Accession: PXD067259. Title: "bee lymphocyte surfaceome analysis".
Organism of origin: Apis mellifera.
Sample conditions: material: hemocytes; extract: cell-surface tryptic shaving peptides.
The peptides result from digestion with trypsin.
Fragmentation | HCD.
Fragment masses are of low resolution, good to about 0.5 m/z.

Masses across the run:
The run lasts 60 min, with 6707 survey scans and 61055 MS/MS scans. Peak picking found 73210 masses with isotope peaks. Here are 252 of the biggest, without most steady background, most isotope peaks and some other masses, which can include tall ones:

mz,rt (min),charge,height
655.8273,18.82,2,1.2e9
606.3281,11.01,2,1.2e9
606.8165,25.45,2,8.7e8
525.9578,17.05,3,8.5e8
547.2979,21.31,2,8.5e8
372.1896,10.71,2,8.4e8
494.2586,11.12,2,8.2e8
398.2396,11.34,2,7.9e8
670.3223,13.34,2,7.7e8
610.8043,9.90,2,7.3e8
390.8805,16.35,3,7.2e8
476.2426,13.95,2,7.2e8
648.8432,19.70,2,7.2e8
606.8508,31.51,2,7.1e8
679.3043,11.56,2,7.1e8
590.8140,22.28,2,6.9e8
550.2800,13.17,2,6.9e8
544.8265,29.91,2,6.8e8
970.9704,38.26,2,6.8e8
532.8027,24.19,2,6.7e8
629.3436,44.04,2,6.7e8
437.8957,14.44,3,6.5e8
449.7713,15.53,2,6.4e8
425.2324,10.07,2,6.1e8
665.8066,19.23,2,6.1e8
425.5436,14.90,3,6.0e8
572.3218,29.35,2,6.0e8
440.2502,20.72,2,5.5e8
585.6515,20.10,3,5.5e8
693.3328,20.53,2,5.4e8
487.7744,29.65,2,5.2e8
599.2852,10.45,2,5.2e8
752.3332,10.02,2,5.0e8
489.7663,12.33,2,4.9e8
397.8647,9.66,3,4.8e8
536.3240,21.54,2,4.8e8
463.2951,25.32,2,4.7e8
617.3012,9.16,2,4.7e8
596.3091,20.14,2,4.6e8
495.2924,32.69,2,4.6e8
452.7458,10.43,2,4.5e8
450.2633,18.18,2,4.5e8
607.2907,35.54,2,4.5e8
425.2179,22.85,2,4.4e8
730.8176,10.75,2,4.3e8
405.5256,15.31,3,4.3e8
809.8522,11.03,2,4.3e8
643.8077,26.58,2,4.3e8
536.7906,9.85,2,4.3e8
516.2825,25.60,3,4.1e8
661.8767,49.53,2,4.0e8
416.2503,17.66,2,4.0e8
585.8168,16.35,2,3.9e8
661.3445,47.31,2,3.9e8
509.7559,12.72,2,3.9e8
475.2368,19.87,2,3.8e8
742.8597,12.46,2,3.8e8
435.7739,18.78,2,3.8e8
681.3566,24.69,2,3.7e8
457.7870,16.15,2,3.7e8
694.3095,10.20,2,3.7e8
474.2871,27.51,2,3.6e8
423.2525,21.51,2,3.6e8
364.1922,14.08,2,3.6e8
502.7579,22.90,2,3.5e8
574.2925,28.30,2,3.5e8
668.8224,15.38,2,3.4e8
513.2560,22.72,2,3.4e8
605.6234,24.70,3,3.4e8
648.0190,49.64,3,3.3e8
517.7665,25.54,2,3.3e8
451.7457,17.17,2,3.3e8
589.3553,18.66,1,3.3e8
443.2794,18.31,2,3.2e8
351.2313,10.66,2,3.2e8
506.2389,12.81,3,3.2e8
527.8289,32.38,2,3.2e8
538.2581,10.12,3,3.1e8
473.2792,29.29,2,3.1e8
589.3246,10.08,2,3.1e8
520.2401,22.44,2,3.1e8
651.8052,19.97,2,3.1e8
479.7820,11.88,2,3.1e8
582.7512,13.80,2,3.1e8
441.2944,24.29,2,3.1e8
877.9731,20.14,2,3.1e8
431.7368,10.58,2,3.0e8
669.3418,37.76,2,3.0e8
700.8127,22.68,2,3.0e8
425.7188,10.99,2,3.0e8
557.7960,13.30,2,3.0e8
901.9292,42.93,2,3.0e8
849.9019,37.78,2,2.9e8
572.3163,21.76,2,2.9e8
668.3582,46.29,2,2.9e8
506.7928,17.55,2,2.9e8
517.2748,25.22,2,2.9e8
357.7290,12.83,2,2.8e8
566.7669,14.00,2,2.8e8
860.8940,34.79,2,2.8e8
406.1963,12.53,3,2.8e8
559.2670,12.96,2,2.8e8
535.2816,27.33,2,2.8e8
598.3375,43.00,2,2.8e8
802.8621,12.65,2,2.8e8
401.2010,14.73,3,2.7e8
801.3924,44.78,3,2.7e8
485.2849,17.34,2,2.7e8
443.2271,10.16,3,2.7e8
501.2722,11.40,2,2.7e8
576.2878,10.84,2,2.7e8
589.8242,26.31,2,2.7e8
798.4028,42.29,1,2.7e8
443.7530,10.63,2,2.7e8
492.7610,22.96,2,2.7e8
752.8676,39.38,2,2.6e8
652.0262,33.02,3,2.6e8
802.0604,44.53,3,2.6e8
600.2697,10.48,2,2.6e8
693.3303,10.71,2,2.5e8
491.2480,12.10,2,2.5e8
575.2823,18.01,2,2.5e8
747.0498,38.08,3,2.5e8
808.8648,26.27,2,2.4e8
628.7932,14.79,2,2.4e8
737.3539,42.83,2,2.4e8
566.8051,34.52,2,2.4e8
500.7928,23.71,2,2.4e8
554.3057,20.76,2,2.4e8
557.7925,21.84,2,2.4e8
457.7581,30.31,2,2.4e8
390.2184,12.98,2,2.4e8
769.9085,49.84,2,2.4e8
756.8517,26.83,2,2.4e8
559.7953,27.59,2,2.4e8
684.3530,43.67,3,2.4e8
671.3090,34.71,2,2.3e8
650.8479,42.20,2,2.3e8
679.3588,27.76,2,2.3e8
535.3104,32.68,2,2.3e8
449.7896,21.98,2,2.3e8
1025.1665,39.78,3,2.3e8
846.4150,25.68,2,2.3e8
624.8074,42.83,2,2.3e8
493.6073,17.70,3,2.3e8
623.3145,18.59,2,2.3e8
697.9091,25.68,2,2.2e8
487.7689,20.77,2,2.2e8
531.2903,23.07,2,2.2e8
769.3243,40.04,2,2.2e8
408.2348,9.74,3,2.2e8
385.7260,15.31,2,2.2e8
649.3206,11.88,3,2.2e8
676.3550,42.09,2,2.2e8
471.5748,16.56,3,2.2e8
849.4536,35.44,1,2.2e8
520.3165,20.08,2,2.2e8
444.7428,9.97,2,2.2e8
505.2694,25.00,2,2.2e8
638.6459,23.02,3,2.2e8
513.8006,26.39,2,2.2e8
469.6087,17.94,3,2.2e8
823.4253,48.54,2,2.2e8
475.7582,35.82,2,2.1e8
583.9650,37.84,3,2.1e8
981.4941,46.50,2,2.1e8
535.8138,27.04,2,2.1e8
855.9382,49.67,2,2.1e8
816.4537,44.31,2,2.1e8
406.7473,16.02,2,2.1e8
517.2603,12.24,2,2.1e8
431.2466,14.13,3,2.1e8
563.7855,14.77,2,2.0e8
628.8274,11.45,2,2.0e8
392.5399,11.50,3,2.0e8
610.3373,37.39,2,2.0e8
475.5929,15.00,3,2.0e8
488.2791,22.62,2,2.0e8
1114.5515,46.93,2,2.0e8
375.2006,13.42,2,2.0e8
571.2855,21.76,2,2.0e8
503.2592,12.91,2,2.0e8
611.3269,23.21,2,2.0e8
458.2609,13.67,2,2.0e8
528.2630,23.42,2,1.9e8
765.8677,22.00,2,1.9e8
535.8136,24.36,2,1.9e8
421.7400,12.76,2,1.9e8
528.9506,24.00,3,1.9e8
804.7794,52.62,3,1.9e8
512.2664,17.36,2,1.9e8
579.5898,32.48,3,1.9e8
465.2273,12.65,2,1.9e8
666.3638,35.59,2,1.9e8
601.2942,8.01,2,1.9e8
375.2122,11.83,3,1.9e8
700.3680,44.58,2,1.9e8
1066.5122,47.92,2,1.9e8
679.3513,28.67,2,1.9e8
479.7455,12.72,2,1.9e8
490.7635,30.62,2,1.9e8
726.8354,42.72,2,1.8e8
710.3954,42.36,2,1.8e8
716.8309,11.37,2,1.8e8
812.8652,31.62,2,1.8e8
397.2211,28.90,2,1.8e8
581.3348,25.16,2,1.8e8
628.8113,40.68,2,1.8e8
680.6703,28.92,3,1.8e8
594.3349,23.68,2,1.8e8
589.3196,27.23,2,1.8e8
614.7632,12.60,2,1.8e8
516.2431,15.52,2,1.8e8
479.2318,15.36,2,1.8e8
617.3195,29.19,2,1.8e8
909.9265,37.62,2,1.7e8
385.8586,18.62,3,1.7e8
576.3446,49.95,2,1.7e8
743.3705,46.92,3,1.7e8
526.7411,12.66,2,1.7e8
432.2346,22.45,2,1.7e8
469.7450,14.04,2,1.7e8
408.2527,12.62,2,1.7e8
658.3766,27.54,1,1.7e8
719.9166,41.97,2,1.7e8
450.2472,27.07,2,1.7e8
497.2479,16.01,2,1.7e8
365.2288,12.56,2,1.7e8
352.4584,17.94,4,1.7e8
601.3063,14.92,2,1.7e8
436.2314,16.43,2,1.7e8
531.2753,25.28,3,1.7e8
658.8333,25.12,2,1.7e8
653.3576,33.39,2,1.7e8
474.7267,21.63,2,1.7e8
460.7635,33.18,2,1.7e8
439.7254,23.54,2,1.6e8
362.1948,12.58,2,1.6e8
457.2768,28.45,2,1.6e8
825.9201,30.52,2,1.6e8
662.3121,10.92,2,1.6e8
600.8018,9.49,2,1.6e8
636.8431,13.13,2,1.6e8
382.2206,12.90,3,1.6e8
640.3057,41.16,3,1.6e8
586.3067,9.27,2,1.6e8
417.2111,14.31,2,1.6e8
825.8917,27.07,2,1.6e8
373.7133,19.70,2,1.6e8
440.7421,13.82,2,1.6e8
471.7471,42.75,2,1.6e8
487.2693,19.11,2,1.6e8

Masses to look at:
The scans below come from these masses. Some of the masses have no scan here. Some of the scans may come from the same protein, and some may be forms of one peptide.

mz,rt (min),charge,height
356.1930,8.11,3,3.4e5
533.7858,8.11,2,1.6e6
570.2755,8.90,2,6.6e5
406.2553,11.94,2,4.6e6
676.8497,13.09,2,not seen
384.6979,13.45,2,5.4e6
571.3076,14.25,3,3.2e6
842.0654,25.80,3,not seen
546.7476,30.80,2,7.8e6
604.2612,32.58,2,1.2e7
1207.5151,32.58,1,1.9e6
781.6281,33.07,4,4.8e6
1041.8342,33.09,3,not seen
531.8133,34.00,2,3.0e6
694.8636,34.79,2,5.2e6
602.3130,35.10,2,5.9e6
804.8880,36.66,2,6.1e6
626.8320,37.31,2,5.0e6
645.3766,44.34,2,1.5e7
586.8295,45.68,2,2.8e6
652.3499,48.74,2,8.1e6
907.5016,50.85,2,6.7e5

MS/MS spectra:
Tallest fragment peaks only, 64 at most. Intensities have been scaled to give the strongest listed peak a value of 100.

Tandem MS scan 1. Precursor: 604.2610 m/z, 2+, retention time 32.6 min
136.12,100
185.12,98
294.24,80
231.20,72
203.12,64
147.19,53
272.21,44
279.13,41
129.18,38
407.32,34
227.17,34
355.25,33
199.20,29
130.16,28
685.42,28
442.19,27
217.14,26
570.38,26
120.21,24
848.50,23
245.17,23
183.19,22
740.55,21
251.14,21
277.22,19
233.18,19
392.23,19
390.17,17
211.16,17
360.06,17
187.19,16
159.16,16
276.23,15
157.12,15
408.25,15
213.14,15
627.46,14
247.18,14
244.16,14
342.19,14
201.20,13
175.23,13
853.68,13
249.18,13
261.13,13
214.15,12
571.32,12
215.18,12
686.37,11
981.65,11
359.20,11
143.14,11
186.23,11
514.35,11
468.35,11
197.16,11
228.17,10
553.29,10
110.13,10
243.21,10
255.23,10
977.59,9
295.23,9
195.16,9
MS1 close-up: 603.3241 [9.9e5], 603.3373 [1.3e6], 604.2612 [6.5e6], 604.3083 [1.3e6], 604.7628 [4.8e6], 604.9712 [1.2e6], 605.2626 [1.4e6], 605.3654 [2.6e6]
Interpretation: DDEYDYLFK
Confidence: 99%
What each peak is:
147.19  y1
294.24  y2
407.32  y3
570.38  y4
685.42  y5
848.50  y6
977.59  y7
231.20  b2
360.06  b3
129.18  y1-H2O
276.23  y2-H2O
277.22  y2-NH3
213.14  b2-H2O
342.19  b3-H2O
203.12  a2
120.21  Imm-F
136.12  Imm-Y
571.32  y4 isotope
686.37  y5 isotope

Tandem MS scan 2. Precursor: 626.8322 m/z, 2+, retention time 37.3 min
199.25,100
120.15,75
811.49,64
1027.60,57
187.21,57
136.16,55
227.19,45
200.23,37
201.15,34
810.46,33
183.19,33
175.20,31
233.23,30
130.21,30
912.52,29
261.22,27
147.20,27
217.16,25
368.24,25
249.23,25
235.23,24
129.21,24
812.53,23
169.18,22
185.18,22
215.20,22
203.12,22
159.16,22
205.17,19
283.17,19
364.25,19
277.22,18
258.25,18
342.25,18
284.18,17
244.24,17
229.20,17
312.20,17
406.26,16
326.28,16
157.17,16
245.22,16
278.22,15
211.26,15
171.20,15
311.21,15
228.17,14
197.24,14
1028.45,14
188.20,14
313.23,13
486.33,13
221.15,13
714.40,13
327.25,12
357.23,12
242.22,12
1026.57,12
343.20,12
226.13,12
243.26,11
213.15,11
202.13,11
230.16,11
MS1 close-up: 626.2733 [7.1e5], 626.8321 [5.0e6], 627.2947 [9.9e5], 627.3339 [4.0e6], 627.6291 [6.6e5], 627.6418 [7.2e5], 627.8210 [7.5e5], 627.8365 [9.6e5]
Interpretation: LLDTPVEYFR
Confidence: 50%
Runners-up: anything else (prob. 50%)
What each peak is:
175.20  y1
357.23  y5++
810.46  y6
1026.57  y8
227.19  b2
342.25  b3
157.17  y1-H2O
199.25  a2
120.15  Imm-F
136.16  Imm-Y

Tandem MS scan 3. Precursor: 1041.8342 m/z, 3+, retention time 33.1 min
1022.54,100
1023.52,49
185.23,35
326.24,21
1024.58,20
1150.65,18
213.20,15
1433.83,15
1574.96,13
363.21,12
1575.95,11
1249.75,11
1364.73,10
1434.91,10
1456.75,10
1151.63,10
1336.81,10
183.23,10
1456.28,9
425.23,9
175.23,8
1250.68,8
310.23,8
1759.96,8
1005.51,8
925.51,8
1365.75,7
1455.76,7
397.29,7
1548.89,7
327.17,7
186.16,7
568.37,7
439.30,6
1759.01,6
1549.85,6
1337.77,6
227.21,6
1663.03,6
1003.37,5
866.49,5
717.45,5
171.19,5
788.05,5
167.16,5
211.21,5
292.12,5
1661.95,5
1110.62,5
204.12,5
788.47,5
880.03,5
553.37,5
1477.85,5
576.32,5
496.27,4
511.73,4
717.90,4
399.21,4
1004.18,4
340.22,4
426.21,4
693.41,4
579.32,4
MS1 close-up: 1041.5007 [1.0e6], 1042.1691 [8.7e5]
Interpretation: DPPEGDTIRPQNVEPIDVKPTMNSEGMR with an M+1 precursor
Confidence: 98%
What each peak is:
175.23  y1
363.21  y3
579.32  y5
693.41  y6
925.51  y8
1022.54  y9
511.73  y9++
1150.65  y10
1249.75  y11
1364.73  y12
1477.85  y13
1574.96  y14
788.05  y14++
1455.76  y26++
213.20  b2
310.23  b3
439.30  b4
496.27  b5
1548.89  b14
1759.01  b16
880.03  b16++
1005.51  y9-NH3
185.23  a2
1023.52  y9 isotope
1151.63  y10 isotope
1250.68  y11 isotope
1365.75  y12 isotope
1549.85  b14 isotope
1575.95  y14 isotope
1759.96  b16 isotope

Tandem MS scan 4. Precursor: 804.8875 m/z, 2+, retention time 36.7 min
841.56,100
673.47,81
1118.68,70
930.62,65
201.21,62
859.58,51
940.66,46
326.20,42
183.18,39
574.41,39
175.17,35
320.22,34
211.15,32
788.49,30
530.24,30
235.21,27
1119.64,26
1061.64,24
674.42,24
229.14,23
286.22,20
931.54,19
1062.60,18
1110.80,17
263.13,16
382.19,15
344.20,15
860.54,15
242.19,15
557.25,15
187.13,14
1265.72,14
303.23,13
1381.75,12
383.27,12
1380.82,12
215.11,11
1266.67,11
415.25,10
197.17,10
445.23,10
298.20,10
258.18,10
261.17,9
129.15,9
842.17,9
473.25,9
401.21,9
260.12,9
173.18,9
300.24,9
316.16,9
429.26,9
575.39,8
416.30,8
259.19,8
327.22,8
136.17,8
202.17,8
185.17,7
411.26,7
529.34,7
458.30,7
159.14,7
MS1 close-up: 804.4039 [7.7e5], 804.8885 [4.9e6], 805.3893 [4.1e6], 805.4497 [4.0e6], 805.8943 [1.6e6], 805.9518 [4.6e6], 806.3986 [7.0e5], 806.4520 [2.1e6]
Interpretation: EVDFGMAADVGTLQR
Confidence: 99%
What each peak is:
175.17  y1
303.23  y2
416.30  y3
574.41  y5
673.47  y6
788.49  y7
859.58  y8
930.62  y9
1061.64  y10
1118.68  y11
1265.72  y12
1380.82  y13
229.14  b2
344.20  b3
411.26  b8++
286.22  y2-NH3
211.15  b2-H2O
326.20  b3-H2O
473.25  b4-H2O
530.24  b5-H2O
201.21  a2
316.16  a3
575.39  y5 isotope
674.42  y6 isotope
860.54  y8 isotope
931.54  y9 isotope
1062.60  y10 isotope
1119.64  y11 isotope
1266.67  y12 isotope
1381.75  y13 isotope

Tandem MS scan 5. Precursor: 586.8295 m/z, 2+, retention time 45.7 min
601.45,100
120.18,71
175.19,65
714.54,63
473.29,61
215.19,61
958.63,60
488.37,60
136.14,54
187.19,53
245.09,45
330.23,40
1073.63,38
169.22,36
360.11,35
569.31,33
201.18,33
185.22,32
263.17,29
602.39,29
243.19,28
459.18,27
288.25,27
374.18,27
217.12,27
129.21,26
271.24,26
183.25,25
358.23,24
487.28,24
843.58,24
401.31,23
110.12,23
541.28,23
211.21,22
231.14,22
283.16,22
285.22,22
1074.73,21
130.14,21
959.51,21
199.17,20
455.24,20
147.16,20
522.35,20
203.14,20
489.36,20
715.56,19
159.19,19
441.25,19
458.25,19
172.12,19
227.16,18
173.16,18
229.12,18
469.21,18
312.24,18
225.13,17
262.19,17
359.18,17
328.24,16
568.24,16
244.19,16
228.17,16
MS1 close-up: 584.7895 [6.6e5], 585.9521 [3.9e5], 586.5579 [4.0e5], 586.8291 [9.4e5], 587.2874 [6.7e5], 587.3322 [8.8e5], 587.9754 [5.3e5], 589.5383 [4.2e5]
Interpretation: VDDEILSILR
Confidence: 99%
What each peak is:
175.19  y1
288.25  y2
401.31  y3
488.37  y4
601.45  y5
714.54  y6
843.58  y7
958.63  y8
1073.63  y9
215.19  b2
330.23  b3
459.18  b4
271.24  y2-NH3
312.24  b3-H2O
441.25  b4-H2O
187.19  a2
489.36  y4 isotope
602.39  y5 isotope
715.56  y6 isotope
959.51  y8 isotope
1074.73  y9 isotope

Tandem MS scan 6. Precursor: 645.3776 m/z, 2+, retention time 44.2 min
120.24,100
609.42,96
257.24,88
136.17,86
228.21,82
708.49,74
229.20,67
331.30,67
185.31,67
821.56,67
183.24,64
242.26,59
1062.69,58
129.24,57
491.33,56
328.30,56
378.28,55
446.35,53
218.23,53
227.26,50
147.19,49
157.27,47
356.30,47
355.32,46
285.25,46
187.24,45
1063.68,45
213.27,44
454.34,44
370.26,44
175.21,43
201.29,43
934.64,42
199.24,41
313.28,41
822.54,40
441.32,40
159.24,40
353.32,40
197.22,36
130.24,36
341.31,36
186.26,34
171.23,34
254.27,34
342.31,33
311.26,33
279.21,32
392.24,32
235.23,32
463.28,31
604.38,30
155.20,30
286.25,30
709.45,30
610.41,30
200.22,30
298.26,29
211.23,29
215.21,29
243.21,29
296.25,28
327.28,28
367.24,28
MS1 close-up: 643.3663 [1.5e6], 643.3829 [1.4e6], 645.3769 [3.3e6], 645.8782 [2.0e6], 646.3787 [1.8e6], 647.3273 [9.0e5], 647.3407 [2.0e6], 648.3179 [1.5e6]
Interpretation: GAVGALLVYDIAK
Confidence: 99%
What each peak is:
147.19  y1
218.23  y2
331.30  y3
446.35  y4
609.42  y5
708.49  y6
821.56  y7
934.64  y8
1062.69  y10
129.24  b2
228.21  b3
285.25  b4
356.30  b5
313.28  y3-H2O
211.23  b3-NH3
136.17  Imm-Y
610.41  y5 isotope
709.45  y6 isotope
822.54  y7 isotope
1063.68  y10 isotope

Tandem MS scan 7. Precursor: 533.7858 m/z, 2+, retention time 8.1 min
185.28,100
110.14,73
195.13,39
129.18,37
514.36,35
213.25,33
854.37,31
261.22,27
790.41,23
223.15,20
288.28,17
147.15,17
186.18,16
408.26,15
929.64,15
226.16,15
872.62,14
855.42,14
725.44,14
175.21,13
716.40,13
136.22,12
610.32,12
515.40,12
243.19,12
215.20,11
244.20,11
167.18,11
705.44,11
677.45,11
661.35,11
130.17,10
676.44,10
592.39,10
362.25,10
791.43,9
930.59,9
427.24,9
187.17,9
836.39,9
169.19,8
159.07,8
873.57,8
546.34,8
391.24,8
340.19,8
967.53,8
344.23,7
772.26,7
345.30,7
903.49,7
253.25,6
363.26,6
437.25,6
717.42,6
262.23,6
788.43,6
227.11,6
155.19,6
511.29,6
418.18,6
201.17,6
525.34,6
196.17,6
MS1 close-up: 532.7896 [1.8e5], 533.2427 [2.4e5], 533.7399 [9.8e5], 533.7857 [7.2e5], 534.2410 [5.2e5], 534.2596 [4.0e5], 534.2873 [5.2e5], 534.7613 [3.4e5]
Interpretation: HGPVGSGITNK
Confidence: 99%
What each peak is:
147.15  y1
261.22  y2
362.25  y3
676.44  y7
872.62  y9
929.64  y10
195.13  b2
391.24  b4
592.39  b7
705.44  b8
129.18  y1-H2O
243.19  y2-H2O
344.23  y3-H2O
788.43  b9-H2O
903.49  b10-NH3
167.18  a2
677.45  a8
873.57  y9 isotope
930.59  y10 isotope

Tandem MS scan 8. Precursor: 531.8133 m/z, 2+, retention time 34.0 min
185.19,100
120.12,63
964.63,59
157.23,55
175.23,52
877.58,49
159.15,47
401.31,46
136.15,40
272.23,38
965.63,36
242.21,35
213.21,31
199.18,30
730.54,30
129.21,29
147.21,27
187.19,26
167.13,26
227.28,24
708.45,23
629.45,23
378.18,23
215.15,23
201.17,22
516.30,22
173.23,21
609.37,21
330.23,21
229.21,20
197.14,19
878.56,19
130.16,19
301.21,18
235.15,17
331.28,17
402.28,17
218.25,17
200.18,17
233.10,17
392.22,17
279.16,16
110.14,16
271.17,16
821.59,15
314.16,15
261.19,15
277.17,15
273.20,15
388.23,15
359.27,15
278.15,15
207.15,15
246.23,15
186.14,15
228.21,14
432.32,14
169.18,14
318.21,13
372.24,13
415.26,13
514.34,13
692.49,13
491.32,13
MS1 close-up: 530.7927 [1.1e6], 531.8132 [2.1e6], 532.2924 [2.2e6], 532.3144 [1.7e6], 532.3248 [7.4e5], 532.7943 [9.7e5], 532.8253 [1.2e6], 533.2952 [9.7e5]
Against scan 6, this peptide measures about 227.13 Da lighter. Recurring here: scan 6's y1, y2, y5, y6 and y7.
Interpretation: GALLVYDIAK
Confidence: 90%
What each peak is:
147.21  y1
218.25  y2
609.37  y5
708.45  y6
821.59  y7
242.21  b3
201.17  y2-NH3
129.21  b2 or y1-H2O
136.15  Imm-Y

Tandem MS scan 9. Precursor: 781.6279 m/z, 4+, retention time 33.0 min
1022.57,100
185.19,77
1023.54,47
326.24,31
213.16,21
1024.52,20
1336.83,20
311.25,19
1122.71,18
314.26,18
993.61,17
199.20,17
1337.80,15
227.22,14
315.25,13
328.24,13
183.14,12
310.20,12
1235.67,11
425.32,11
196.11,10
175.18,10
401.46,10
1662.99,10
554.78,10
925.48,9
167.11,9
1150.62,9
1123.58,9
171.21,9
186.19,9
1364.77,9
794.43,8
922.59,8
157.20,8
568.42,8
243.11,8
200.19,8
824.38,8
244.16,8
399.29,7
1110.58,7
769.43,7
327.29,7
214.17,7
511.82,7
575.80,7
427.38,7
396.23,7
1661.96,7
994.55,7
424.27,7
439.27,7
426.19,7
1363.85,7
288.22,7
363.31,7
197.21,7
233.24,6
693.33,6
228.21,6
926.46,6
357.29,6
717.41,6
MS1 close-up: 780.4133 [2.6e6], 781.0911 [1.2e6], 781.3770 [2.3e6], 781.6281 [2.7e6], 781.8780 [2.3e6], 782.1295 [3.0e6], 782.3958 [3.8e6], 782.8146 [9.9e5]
Interpretation: DPPEGDTIRPQNVEPIDVKPTMNSEGMR with an M+1 precursor
Confidence: 90%
What each peak is:
175.18  y1
363.31  y3
693.33  y6
824.38  y7
925.48  y8
1022.57  y9
511.82  y9++
1150.62  y10
575.80  y10++
1364.77  y12
213.16  b2
310.20  b3
439.27  b4
157.20  y1-H2O
288.22  y2-H2O
185.19  a2
926.46  y8 isotope
1023.54  y9 isotope

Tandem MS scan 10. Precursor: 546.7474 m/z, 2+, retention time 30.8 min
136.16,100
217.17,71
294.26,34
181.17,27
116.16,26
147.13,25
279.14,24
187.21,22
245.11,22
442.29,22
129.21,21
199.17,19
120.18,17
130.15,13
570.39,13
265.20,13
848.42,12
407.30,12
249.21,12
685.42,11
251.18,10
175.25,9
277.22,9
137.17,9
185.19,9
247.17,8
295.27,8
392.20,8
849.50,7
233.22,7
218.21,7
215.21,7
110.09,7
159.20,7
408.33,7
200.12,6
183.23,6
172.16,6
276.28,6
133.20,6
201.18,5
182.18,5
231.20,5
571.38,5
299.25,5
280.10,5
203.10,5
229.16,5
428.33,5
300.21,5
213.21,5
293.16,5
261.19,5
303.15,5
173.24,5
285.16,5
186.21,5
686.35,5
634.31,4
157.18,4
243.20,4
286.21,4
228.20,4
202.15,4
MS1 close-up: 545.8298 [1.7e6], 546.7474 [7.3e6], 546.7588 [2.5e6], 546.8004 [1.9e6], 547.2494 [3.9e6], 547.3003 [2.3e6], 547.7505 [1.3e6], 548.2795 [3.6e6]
Compared with scan 1, the neutral mass is about 115.03 Da lighter. The peaks in common include that scan's y1, y2, y3, y4, y5 and y6. Moved by the same mass: that scan's b3 to 245.11 (b2 here).
Interpretation: DEYDYLFK
Confidence: 99%
What each peak is:
147.13  y1
294.26  y2
407.30  y3
570.39  y4
685.42  y5
848.42  y6
245.11  b2
129.21  y1-H2O
276.28  y2-H2O
277.22  y2-NH3
217.17  a2
120.18  Imm-F
136.16  Imm-Y
571.38  y4 isotope
849.50  y6 isotope

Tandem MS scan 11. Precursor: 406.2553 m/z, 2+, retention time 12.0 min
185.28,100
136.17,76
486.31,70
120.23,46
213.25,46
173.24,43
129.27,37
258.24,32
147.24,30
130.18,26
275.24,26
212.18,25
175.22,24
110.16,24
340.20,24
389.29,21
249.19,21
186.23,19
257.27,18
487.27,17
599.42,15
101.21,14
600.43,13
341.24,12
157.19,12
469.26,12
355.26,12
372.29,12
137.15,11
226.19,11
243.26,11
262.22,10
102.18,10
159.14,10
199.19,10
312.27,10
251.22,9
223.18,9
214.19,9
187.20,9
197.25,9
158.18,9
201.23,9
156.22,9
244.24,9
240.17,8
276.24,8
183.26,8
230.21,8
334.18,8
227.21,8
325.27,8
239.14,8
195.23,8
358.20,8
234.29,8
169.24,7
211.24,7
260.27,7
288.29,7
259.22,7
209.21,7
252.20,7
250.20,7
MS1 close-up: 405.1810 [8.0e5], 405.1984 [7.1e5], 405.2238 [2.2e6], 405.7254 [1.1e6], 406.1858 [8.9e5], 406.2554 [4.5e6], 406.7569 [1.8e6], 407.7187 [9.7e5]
Interpretation: IVIPNQK
Confidence: 99%
What each peak is:
147.24  y1
275.24  y2
389.29  y3
486.31  y4
599.42  y5
213.25  b2
257.27  y2-H2O
258.24  y2-NH3
372.29  y3-NH3
469.26  y4-NH3
195.23  b2-H2O
185.28  a2
487.27  y4 isotope

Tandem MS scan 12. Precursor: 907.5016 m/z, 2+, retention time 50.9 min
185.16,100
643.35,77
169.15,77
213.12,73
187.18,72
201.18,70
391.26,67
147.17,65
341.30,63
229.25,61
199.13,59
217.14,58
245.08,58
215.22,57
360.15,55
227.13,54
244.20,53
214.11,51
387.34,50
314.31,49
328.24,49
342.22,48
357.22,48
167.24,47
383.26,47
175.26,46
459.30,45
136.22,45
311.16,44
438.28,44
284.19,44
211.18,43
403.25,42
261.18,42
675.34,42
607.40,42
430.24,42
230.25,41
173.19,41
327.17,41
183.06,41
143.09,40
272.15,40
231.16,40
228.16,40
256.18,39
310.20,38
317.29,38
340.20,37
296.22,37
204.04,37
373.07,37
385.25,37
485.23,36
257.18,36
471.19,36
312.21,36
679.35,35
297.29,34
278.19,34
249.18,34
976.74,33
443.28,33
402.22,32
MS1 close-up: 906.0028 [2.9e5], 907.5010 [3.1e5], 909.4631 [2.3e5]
Interpretation: VEDDPSPVAYVIVLLGK
Confidence: 70%
Runners-up: anything else (prob. 30%)
What each peak is:
147.17  y1
204.04  y2
317.29  y3
430.24  y4
229.25  b2
459.30  b4
643.35  b6
201.18  a2
136.22  Imm-Y

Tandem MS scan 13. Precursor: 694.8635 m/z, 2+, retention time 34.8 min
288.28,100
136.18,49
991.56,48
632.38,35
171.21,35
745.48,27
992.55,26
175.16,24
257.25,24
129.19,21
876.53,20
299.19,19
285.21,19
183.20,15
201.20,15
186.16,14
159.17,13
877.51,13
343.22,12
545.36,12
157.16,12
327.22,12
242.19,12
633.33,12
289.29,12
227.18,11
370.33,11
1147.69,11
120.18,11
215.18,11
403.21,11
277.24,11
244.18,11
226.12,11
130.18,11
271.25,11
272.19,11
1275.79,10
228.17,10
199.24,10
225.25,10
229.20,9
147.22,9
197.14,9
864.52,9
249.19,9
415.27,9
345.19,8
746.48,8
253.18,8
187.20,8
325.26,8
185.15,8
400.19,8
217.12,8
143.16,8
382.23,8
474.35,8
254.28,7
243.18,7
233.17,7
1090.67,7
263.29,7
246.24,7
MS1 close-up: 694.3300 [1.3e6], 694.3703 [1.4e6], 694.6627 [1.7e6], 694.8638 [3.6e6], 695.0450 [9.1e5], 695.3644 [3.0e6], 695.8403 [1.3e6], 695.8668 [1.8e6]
Interpretation: IGAGVDMISAADIR
Confidence: 99%
What each peak is:
175.16  y1
288.28  y2
403.21  y3
474.35  y4
545.36  y5
632.38  y6
745.48  y7
876.53  y8
991.56  y9
1090.67  y10
1147.69  y11
1275.79  y13
171.21  b2
242.19  b3
299.19  b4
157.16  y1-H2O
143.16  a2
370.33  a5
271.25  a4 or y2-NH3
633.33  y6 isotope
746.48  y7 isotope
877.51  y8 isotope
992.55  y9 isotope

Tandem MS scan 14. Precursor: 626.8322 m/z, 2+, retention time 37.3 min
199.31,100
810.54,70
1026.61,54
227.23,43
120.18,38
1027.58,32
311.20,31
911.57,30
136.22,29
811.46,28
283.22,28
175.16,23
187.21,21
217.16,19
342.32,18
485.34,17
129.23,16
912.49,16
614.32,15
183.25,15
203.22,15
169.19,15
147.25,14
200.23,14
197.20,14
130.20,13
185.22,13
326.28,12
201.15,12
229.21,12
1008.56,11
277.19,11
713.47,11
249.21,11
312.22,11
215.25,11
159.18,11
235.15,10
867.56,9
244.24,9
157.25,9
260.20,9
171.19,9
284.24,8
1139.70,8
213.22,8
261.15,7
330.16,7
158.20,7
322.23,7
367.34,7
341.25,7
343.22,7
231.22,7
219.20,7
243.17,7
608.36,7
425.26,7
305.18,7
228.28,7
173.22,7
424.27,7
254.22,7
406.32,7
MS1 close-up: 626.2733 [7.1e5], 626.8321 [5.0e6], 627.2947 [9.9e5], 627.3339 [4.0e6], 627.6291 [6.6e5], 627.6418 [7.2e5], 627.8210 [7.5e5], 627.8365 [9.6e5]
Interpretation: LLDTPVEYFR
Confidence: 99%
What each peak is:
175.16  y1
322.23  y2
485.34  y3
614.32  y4
713.47  y5
810.54  y6
911.57  y7
1026.61  y8
1139.70  y9
227.23  b2
342.32  b3
157.25  y1-H2O
305.18  y2-NH3
1008.56  y8-H2O
425.26  b4-H2O
199.31  a2
120.18  Imm-F
136.22  Imm-Y
811.46  y6 isotope
912.49  y7 isotope
1027.58  y8 isotope

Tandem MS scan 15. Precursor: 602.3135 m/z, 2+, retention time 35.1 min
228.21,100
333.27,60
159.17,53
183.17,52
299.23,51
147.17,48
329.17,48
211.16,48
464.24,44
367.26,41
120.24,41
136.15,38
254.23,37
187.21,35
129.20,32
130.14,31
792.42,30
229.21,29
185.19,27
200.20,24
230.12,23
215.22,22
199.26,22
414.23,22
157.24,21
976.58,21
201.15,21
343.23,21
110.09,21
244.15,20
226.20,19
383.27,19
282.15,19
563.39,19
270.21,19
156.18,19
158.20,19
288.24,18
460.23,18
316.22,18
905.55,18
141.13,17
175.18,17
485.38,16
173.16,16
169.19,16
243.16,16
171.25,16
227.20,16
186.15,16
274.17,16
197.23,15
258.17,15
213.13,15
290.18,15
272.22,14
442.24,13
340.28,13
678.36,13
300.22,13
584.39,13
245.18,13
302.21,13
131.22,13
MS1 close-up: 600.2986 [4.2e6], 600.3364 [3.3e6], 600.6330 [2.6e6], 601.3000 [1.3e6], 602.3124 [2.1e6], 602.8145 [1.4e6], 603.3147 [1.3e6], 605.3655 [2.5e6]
Interpretation: LNALNDVMWK
Confidence: 99%
What each peak is:
147.17  y1
333.27  y2
464.24  y3
563.39  y4
678.36  y5
792.42  y6
905.55  y7
976.58  y8
228.21  b2
299.23  b3
129.20  y1-H2O
316.22  y2-NH3
211.16  b2-NH3
282.15  b3-NH3
200.20  a2
159.17  Imm-W

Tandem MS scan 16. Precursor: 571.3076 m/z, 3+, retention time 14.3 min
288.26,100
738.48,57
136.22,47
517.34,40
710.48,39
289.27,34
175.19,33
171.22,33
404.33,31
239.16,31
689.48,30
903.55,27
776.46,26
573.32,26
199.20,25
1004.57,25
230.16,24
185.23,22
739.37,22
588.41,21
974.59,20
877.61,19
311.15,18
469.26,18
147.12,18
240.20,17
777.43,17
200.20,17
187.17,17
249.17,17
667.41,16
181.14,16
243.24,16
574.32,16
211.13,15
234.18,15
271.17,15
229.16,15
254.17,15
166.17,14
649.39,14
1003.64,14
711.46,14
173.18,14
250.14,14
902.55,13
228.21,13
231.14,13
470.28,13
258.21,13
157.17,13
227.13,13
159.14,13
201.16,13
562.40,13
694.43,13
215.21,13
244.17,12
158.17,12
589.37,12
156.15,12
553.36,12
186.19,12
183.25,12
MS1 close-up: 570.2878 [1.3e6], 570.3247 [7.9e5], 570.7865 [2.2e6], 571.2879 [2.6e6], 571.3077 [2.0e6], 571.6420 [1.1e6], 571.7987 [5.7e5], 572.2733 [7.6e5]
Interpretation: NRPTPTAPTSTALATGR
Confidence: 99%
What each peak is:
175.19  y1
404.33  y4
517.34  y5
588.41  y6
689.48  y7
776.46  y8
877.61  y9
974.59  y10
271.17  b2
136.22  b2++
667.41  b6
738.48  b7
157.17  y1-H2O
215.21  y2-NH3
254.17  b2-NH3
649.39  b6-H2O
243.24  a2
710.48  a7
739.37  b7 isotope
777.43  y8 isotope

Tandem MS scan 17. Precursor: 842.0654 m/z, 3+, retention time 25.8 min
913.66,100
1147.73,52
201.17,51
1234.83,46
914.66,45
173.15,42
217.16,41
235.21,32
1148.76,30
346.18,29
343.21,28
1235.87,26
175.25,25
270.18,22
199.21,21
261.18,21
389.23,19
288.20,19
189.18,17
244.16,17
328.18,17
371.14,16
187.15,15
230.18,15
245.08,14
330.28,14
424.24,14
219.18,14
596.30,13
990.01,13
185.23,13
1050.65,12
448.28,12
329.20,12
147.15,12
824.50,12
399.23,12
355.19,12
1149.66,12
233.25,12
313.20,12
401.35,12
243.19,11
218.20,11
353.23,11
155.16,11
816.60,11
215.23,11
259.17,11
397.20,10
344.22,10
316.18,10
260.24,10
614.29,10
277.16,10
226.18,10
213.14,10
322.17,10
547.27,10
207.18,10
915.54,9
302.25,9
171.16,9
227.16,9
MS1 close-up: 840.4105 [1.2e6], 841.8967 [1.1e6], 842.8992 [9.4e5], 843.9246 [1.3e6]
Interpretation: AESEEGGEGSDEISPHPTNTVLLR
Confidence: 90%
What each peak is:
175.25  y1
401.35  y3
816.60  y7
913.66  y8
1050.65  y9
1147.73  y10
1234.83  y11
990.01  y19++
201.17  b2
399.23  b4-H2O
173.15  a2
389.23  a4
270.18  b3-H2O or y2-H2O
288.20  b3 or y2
914.66  y8 isotope
1148.76  y10 isotope
1235.87  y11 isotope

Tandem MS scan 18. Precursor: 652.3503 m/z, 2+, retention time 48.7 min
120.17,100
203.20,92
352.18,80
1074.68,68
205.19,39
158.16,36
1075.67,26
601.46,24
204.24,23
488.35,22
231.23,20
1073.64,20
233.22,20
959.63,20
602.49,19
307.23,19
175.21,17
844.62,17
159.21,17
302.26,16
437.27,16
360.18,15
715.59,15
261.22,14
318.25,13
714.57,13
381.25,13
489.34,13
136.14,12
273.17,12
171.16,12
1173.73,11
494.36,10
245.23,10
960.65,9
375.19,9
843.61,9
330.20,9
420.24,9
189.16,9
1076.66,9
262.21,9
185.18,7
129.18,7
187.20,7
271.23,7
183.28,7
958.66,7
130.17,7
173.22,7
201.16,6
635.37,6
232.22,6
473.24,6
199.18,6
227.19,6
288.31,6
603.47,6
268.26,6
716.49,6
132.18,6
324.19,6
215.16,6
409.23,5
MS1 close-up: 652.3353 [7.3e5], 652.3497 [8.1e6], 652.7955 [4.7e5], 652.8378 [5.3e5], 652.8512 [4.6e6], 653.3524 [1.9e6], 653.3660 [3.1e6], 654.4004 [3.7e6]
Against scan 5, this peptide measures about 131.04 Da heavier. Shared peaks include scan 5's y1, y2, y4, y5, y6, y7, y8 and y9.
Interpretation: MVDDEILSILR
Confidence: 99%
What each peak is:
175.21  y1
288.31  y2
488.35  y4
601.46  y5
714.57  y6
843.61  y7
958.66  y8
1073.64  y9
231.23  b2
158.16  y1-NH3
271.23  y2-NH3
203.20  a2
318.25  a3

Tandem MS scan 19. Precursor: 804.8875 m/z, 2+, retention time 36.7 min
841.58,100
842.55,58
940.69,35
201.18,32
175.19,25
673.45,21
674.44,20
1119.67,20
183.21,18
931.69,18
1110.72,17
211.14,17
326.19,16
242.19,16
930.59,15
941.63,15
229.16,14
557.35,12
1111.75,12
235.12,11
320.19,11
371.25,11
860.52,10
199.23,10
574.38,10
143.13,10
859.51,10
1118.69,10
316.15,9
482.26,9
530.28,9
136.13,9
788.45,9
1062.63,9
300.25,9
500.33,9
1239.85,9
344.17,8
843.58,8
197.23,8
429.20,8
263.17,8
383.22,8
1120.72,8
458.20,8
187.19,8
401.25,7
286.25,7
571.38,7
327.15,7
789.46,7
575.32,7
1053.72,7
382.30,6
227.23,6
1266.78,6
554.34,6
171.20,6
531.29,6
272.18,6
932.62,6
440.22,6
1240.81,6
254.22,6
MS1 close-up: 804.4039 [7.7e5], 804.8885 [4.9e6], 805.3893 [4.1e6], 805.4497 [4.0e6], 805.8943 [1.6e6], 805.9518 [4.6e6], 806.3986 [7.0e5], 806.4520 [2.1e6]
The same precursor as scan 4 and at about the same time. The peaks in common include scan 4's b3, y1, y5, y6, y7, y8, y9 and y11.
Interpretation: EVDFGMAADVGTLQR
Confidence: 99%
What each peak is:
175.19  y1
574.38  y5
673.45  y6
788.45  y7
859.51  y8
930.59  y9
1118.69  y11
229.16  b2
344.17  b3
286.25  y2-NH3
500.33  y4-NH3
557.35  y5-NH3
211.14  b2-H2O
326.19  b3-H2O
530.28  b5-H2O
201.18  a2
316.15  a3

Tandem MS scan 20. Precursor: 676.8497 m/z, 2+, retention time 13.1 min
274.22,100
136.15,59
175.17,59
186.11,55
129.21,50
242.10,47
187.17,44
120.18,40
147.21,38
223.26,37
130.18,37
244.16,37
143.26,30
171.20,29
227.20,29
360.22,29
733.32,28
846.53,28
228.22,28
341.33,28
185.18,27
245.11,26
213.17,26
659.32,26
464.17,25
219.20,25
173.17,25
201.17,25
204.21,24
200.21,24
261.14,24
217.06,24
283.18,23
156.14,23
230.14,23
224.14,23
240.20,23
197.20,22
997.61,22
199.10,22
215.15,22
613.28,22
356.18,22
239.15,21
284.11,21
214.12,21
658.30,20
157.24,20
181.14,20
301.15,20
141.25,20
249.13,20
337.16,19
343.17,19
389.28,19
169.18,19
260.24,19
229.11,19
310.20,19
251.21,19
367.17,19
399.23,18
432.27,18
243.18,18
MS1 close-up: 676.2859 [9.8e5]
Interpretation: GLAQHITENDVR
Confidence: 99%
What each peak is:
175.17  y1
274.22  y2
389.28  y3
733.32  y6
367.17  y6++
846.53  y7
171.20  b2
242.10  b3
143.26  a2

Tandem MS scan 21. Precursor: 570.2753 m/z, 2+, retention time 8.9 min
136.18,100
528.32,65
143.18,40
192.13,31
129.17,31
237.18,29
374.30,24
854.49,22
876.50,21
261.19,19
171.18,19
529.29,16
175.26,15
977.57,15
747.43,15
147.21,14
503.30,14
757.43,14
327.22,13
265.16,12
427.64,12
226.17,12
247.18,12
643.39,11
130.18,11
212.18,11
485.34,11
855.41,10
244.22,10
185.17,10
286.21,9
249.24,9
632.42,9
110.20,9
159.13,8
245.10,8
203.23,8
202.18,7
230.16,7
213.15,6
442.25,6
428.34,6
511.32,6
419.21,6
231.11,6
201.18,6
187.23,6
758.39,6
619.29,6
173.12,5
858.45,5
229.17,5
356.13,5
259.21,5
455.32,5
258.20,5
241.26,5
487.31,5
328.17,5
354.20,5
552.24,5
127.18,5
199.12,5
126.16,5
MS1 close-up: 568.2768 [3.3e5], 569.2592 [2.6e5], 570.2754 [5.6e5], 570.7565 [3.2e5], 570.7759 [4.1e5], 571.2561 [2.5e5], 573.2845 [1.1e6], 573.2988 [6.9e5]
Interpretation: GLDPNDPQQR
Confidence: 99%
What each peak is:
175.26  y1
528.32  y4
643.39  y5
757.43  y6
854.49  y7
485.34  y8++
171.18  b2
286.21  b3
511.32  y4-NH3
143.18  a2
258.20  a3
529.29  y4 isotope
758.39  y6 isotope
855.41  y7 isotope

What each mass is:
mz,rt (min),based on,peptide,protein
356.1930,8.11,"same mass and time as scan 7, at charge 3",HGPVGSGITNK,NADH dehydrogenase [ubiquinone] 1 beta subcomplex subunit 10 (A0A7M7TG19)
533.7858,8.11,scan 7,HGPVGSGITNK,NADH dehydrogenase [ubiquinone] 1 beta subcomplex subunit 10 (A0A7M7TG19)
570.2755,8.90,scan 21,GLDPNDPQQR,RNA-binding protein 5 isoform X1 (A0A7M7LTC8)
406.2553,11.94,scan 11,IVIPNQK,NADH dehydrogenase [ubiquinone] 1 beta subcomplex subunit 10 (A0A7M7TG19)
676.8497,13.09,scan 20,GLAQHITENDVR,RNA-binding protein 5 isoform X1 (A0A7M7LTC8)
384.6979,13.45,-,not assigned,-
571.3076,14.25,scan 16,NRPTPTAPTSTALATGR,RNA-binding protein 5 isoform X1 (A0A7M7LTC8)
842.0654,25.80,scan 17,AESEEGGEGSDEISPHPTNTVLLR,RNA-binding protein 5 isoform X1 (A0A7M7LTC8)
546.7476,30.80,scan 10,DEYDYLFK,Ras-related protein Rab-11A (A0A7M7GQS0)
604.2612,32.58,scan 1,DDEYDYLFK,Ras-related protein Rab-11A (A0A7M7GQS0)
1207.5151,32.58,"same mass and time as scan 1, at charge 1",DDEYDYLFK,Ras-related protein Rab-11A (A0A7M7GQS0)
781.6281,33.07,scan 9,DPPEGDTIRPQNVEPIDVKPTMNSEGMR with an M+1 precursor,Ras-related protein Rab-11A (A0A7M7GQS0)
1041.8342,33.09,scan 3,DPPEGDTIRPQNVEPIDVKPTMNSEGMR with an M+1 precursor,Ras-related protein Rab-11A (A0A7M7GQS0)
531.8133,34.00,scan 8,GALLVYDIAK,Ras-related protein Rab-11A (A0A7M7GQS0)
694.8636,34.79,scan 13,IGAGVDMISAADIR,"Delta(3,5)-Delta(2,4)-dienoyl-CoA isomerase, mitochondrial (A0A7M7G9Y0)"
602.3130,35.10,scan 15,LNALNDVMWK,"Delta(3,5)-Delta(2,4)-dienoyl-CoA isomerase, mitochondrial (A0A7M7G9Y0)"
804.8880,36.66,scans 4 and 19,EVDFGMAADVGTLQR,"Delta(3,5)-Delta(2,4)-dienoyl-CoA isomerase, mitochondrial (A0A7M7G9Y0)"
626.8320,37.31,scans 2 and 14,LLDTPVEYFR,NADH dehydrogenase [ubiquinone] 1 beta subcomplex subunit 10 (A0A7M7TG19)
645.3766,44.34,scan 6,GAVGALLVYDIAK,Ras-related protein Rab-11A (A0A7M7GQS0)
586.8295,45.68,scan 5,VDDEILSILR,NADH dehydrogenase [ubiquinone] 1 beta subcomplex subunit 10 (A0A7M7TG19)
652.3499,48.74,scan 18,MVDDEILSILR,NADH dehydrogenase [ubiquinone] 1 beta subcomplex subunit 10 (A0A7M7TG19)
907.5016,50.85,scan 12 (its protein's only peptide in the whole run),VEDDPSPVAYVIVLLGK (uncertain),"Uncharacterized protein LOC113218907 (A0A7M7MLC1), if the peptide is right (rests on one peptide)"

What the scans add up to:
- Scans 1, 3, 6, 8, 9 and 10: 5 peptides of Ras-related protein Rab-11A (551603, A0A7M7GQS0). These scans cover residues 5-13, 83-95 and 183-210 of its 215 residues.
- Scans 4, 13, 15 and 19: 3 peptides of Delta(3,5)-Delta(2,4)-dienoyl-CoA isomerase, mitochondrial (100578624, A0A7M7G9Y0). These scans cover residues 57-66, 152-165 and 177-191 of its 306 residues.
- Scans 5, 7, 11, 14 and 18: 5 peptides of NADH dehydrogenase [ubiquinone] 1 beta subcomplex subunit 10 (552424, A0A7M7TG19). These scans cover residues 18-27, 30-36, 74-84 and 146-156 of its 160 residues. Scan 2 may belong here too.
- Scans 16, 17, 20 and 21: 4 peptides of RNA-binding protein 5 isoform X1 (LOC410688, A0A7M7LTC8). These scans cover residues 186-197, 301-324, 503-519 and 790-799 of its 925 residues.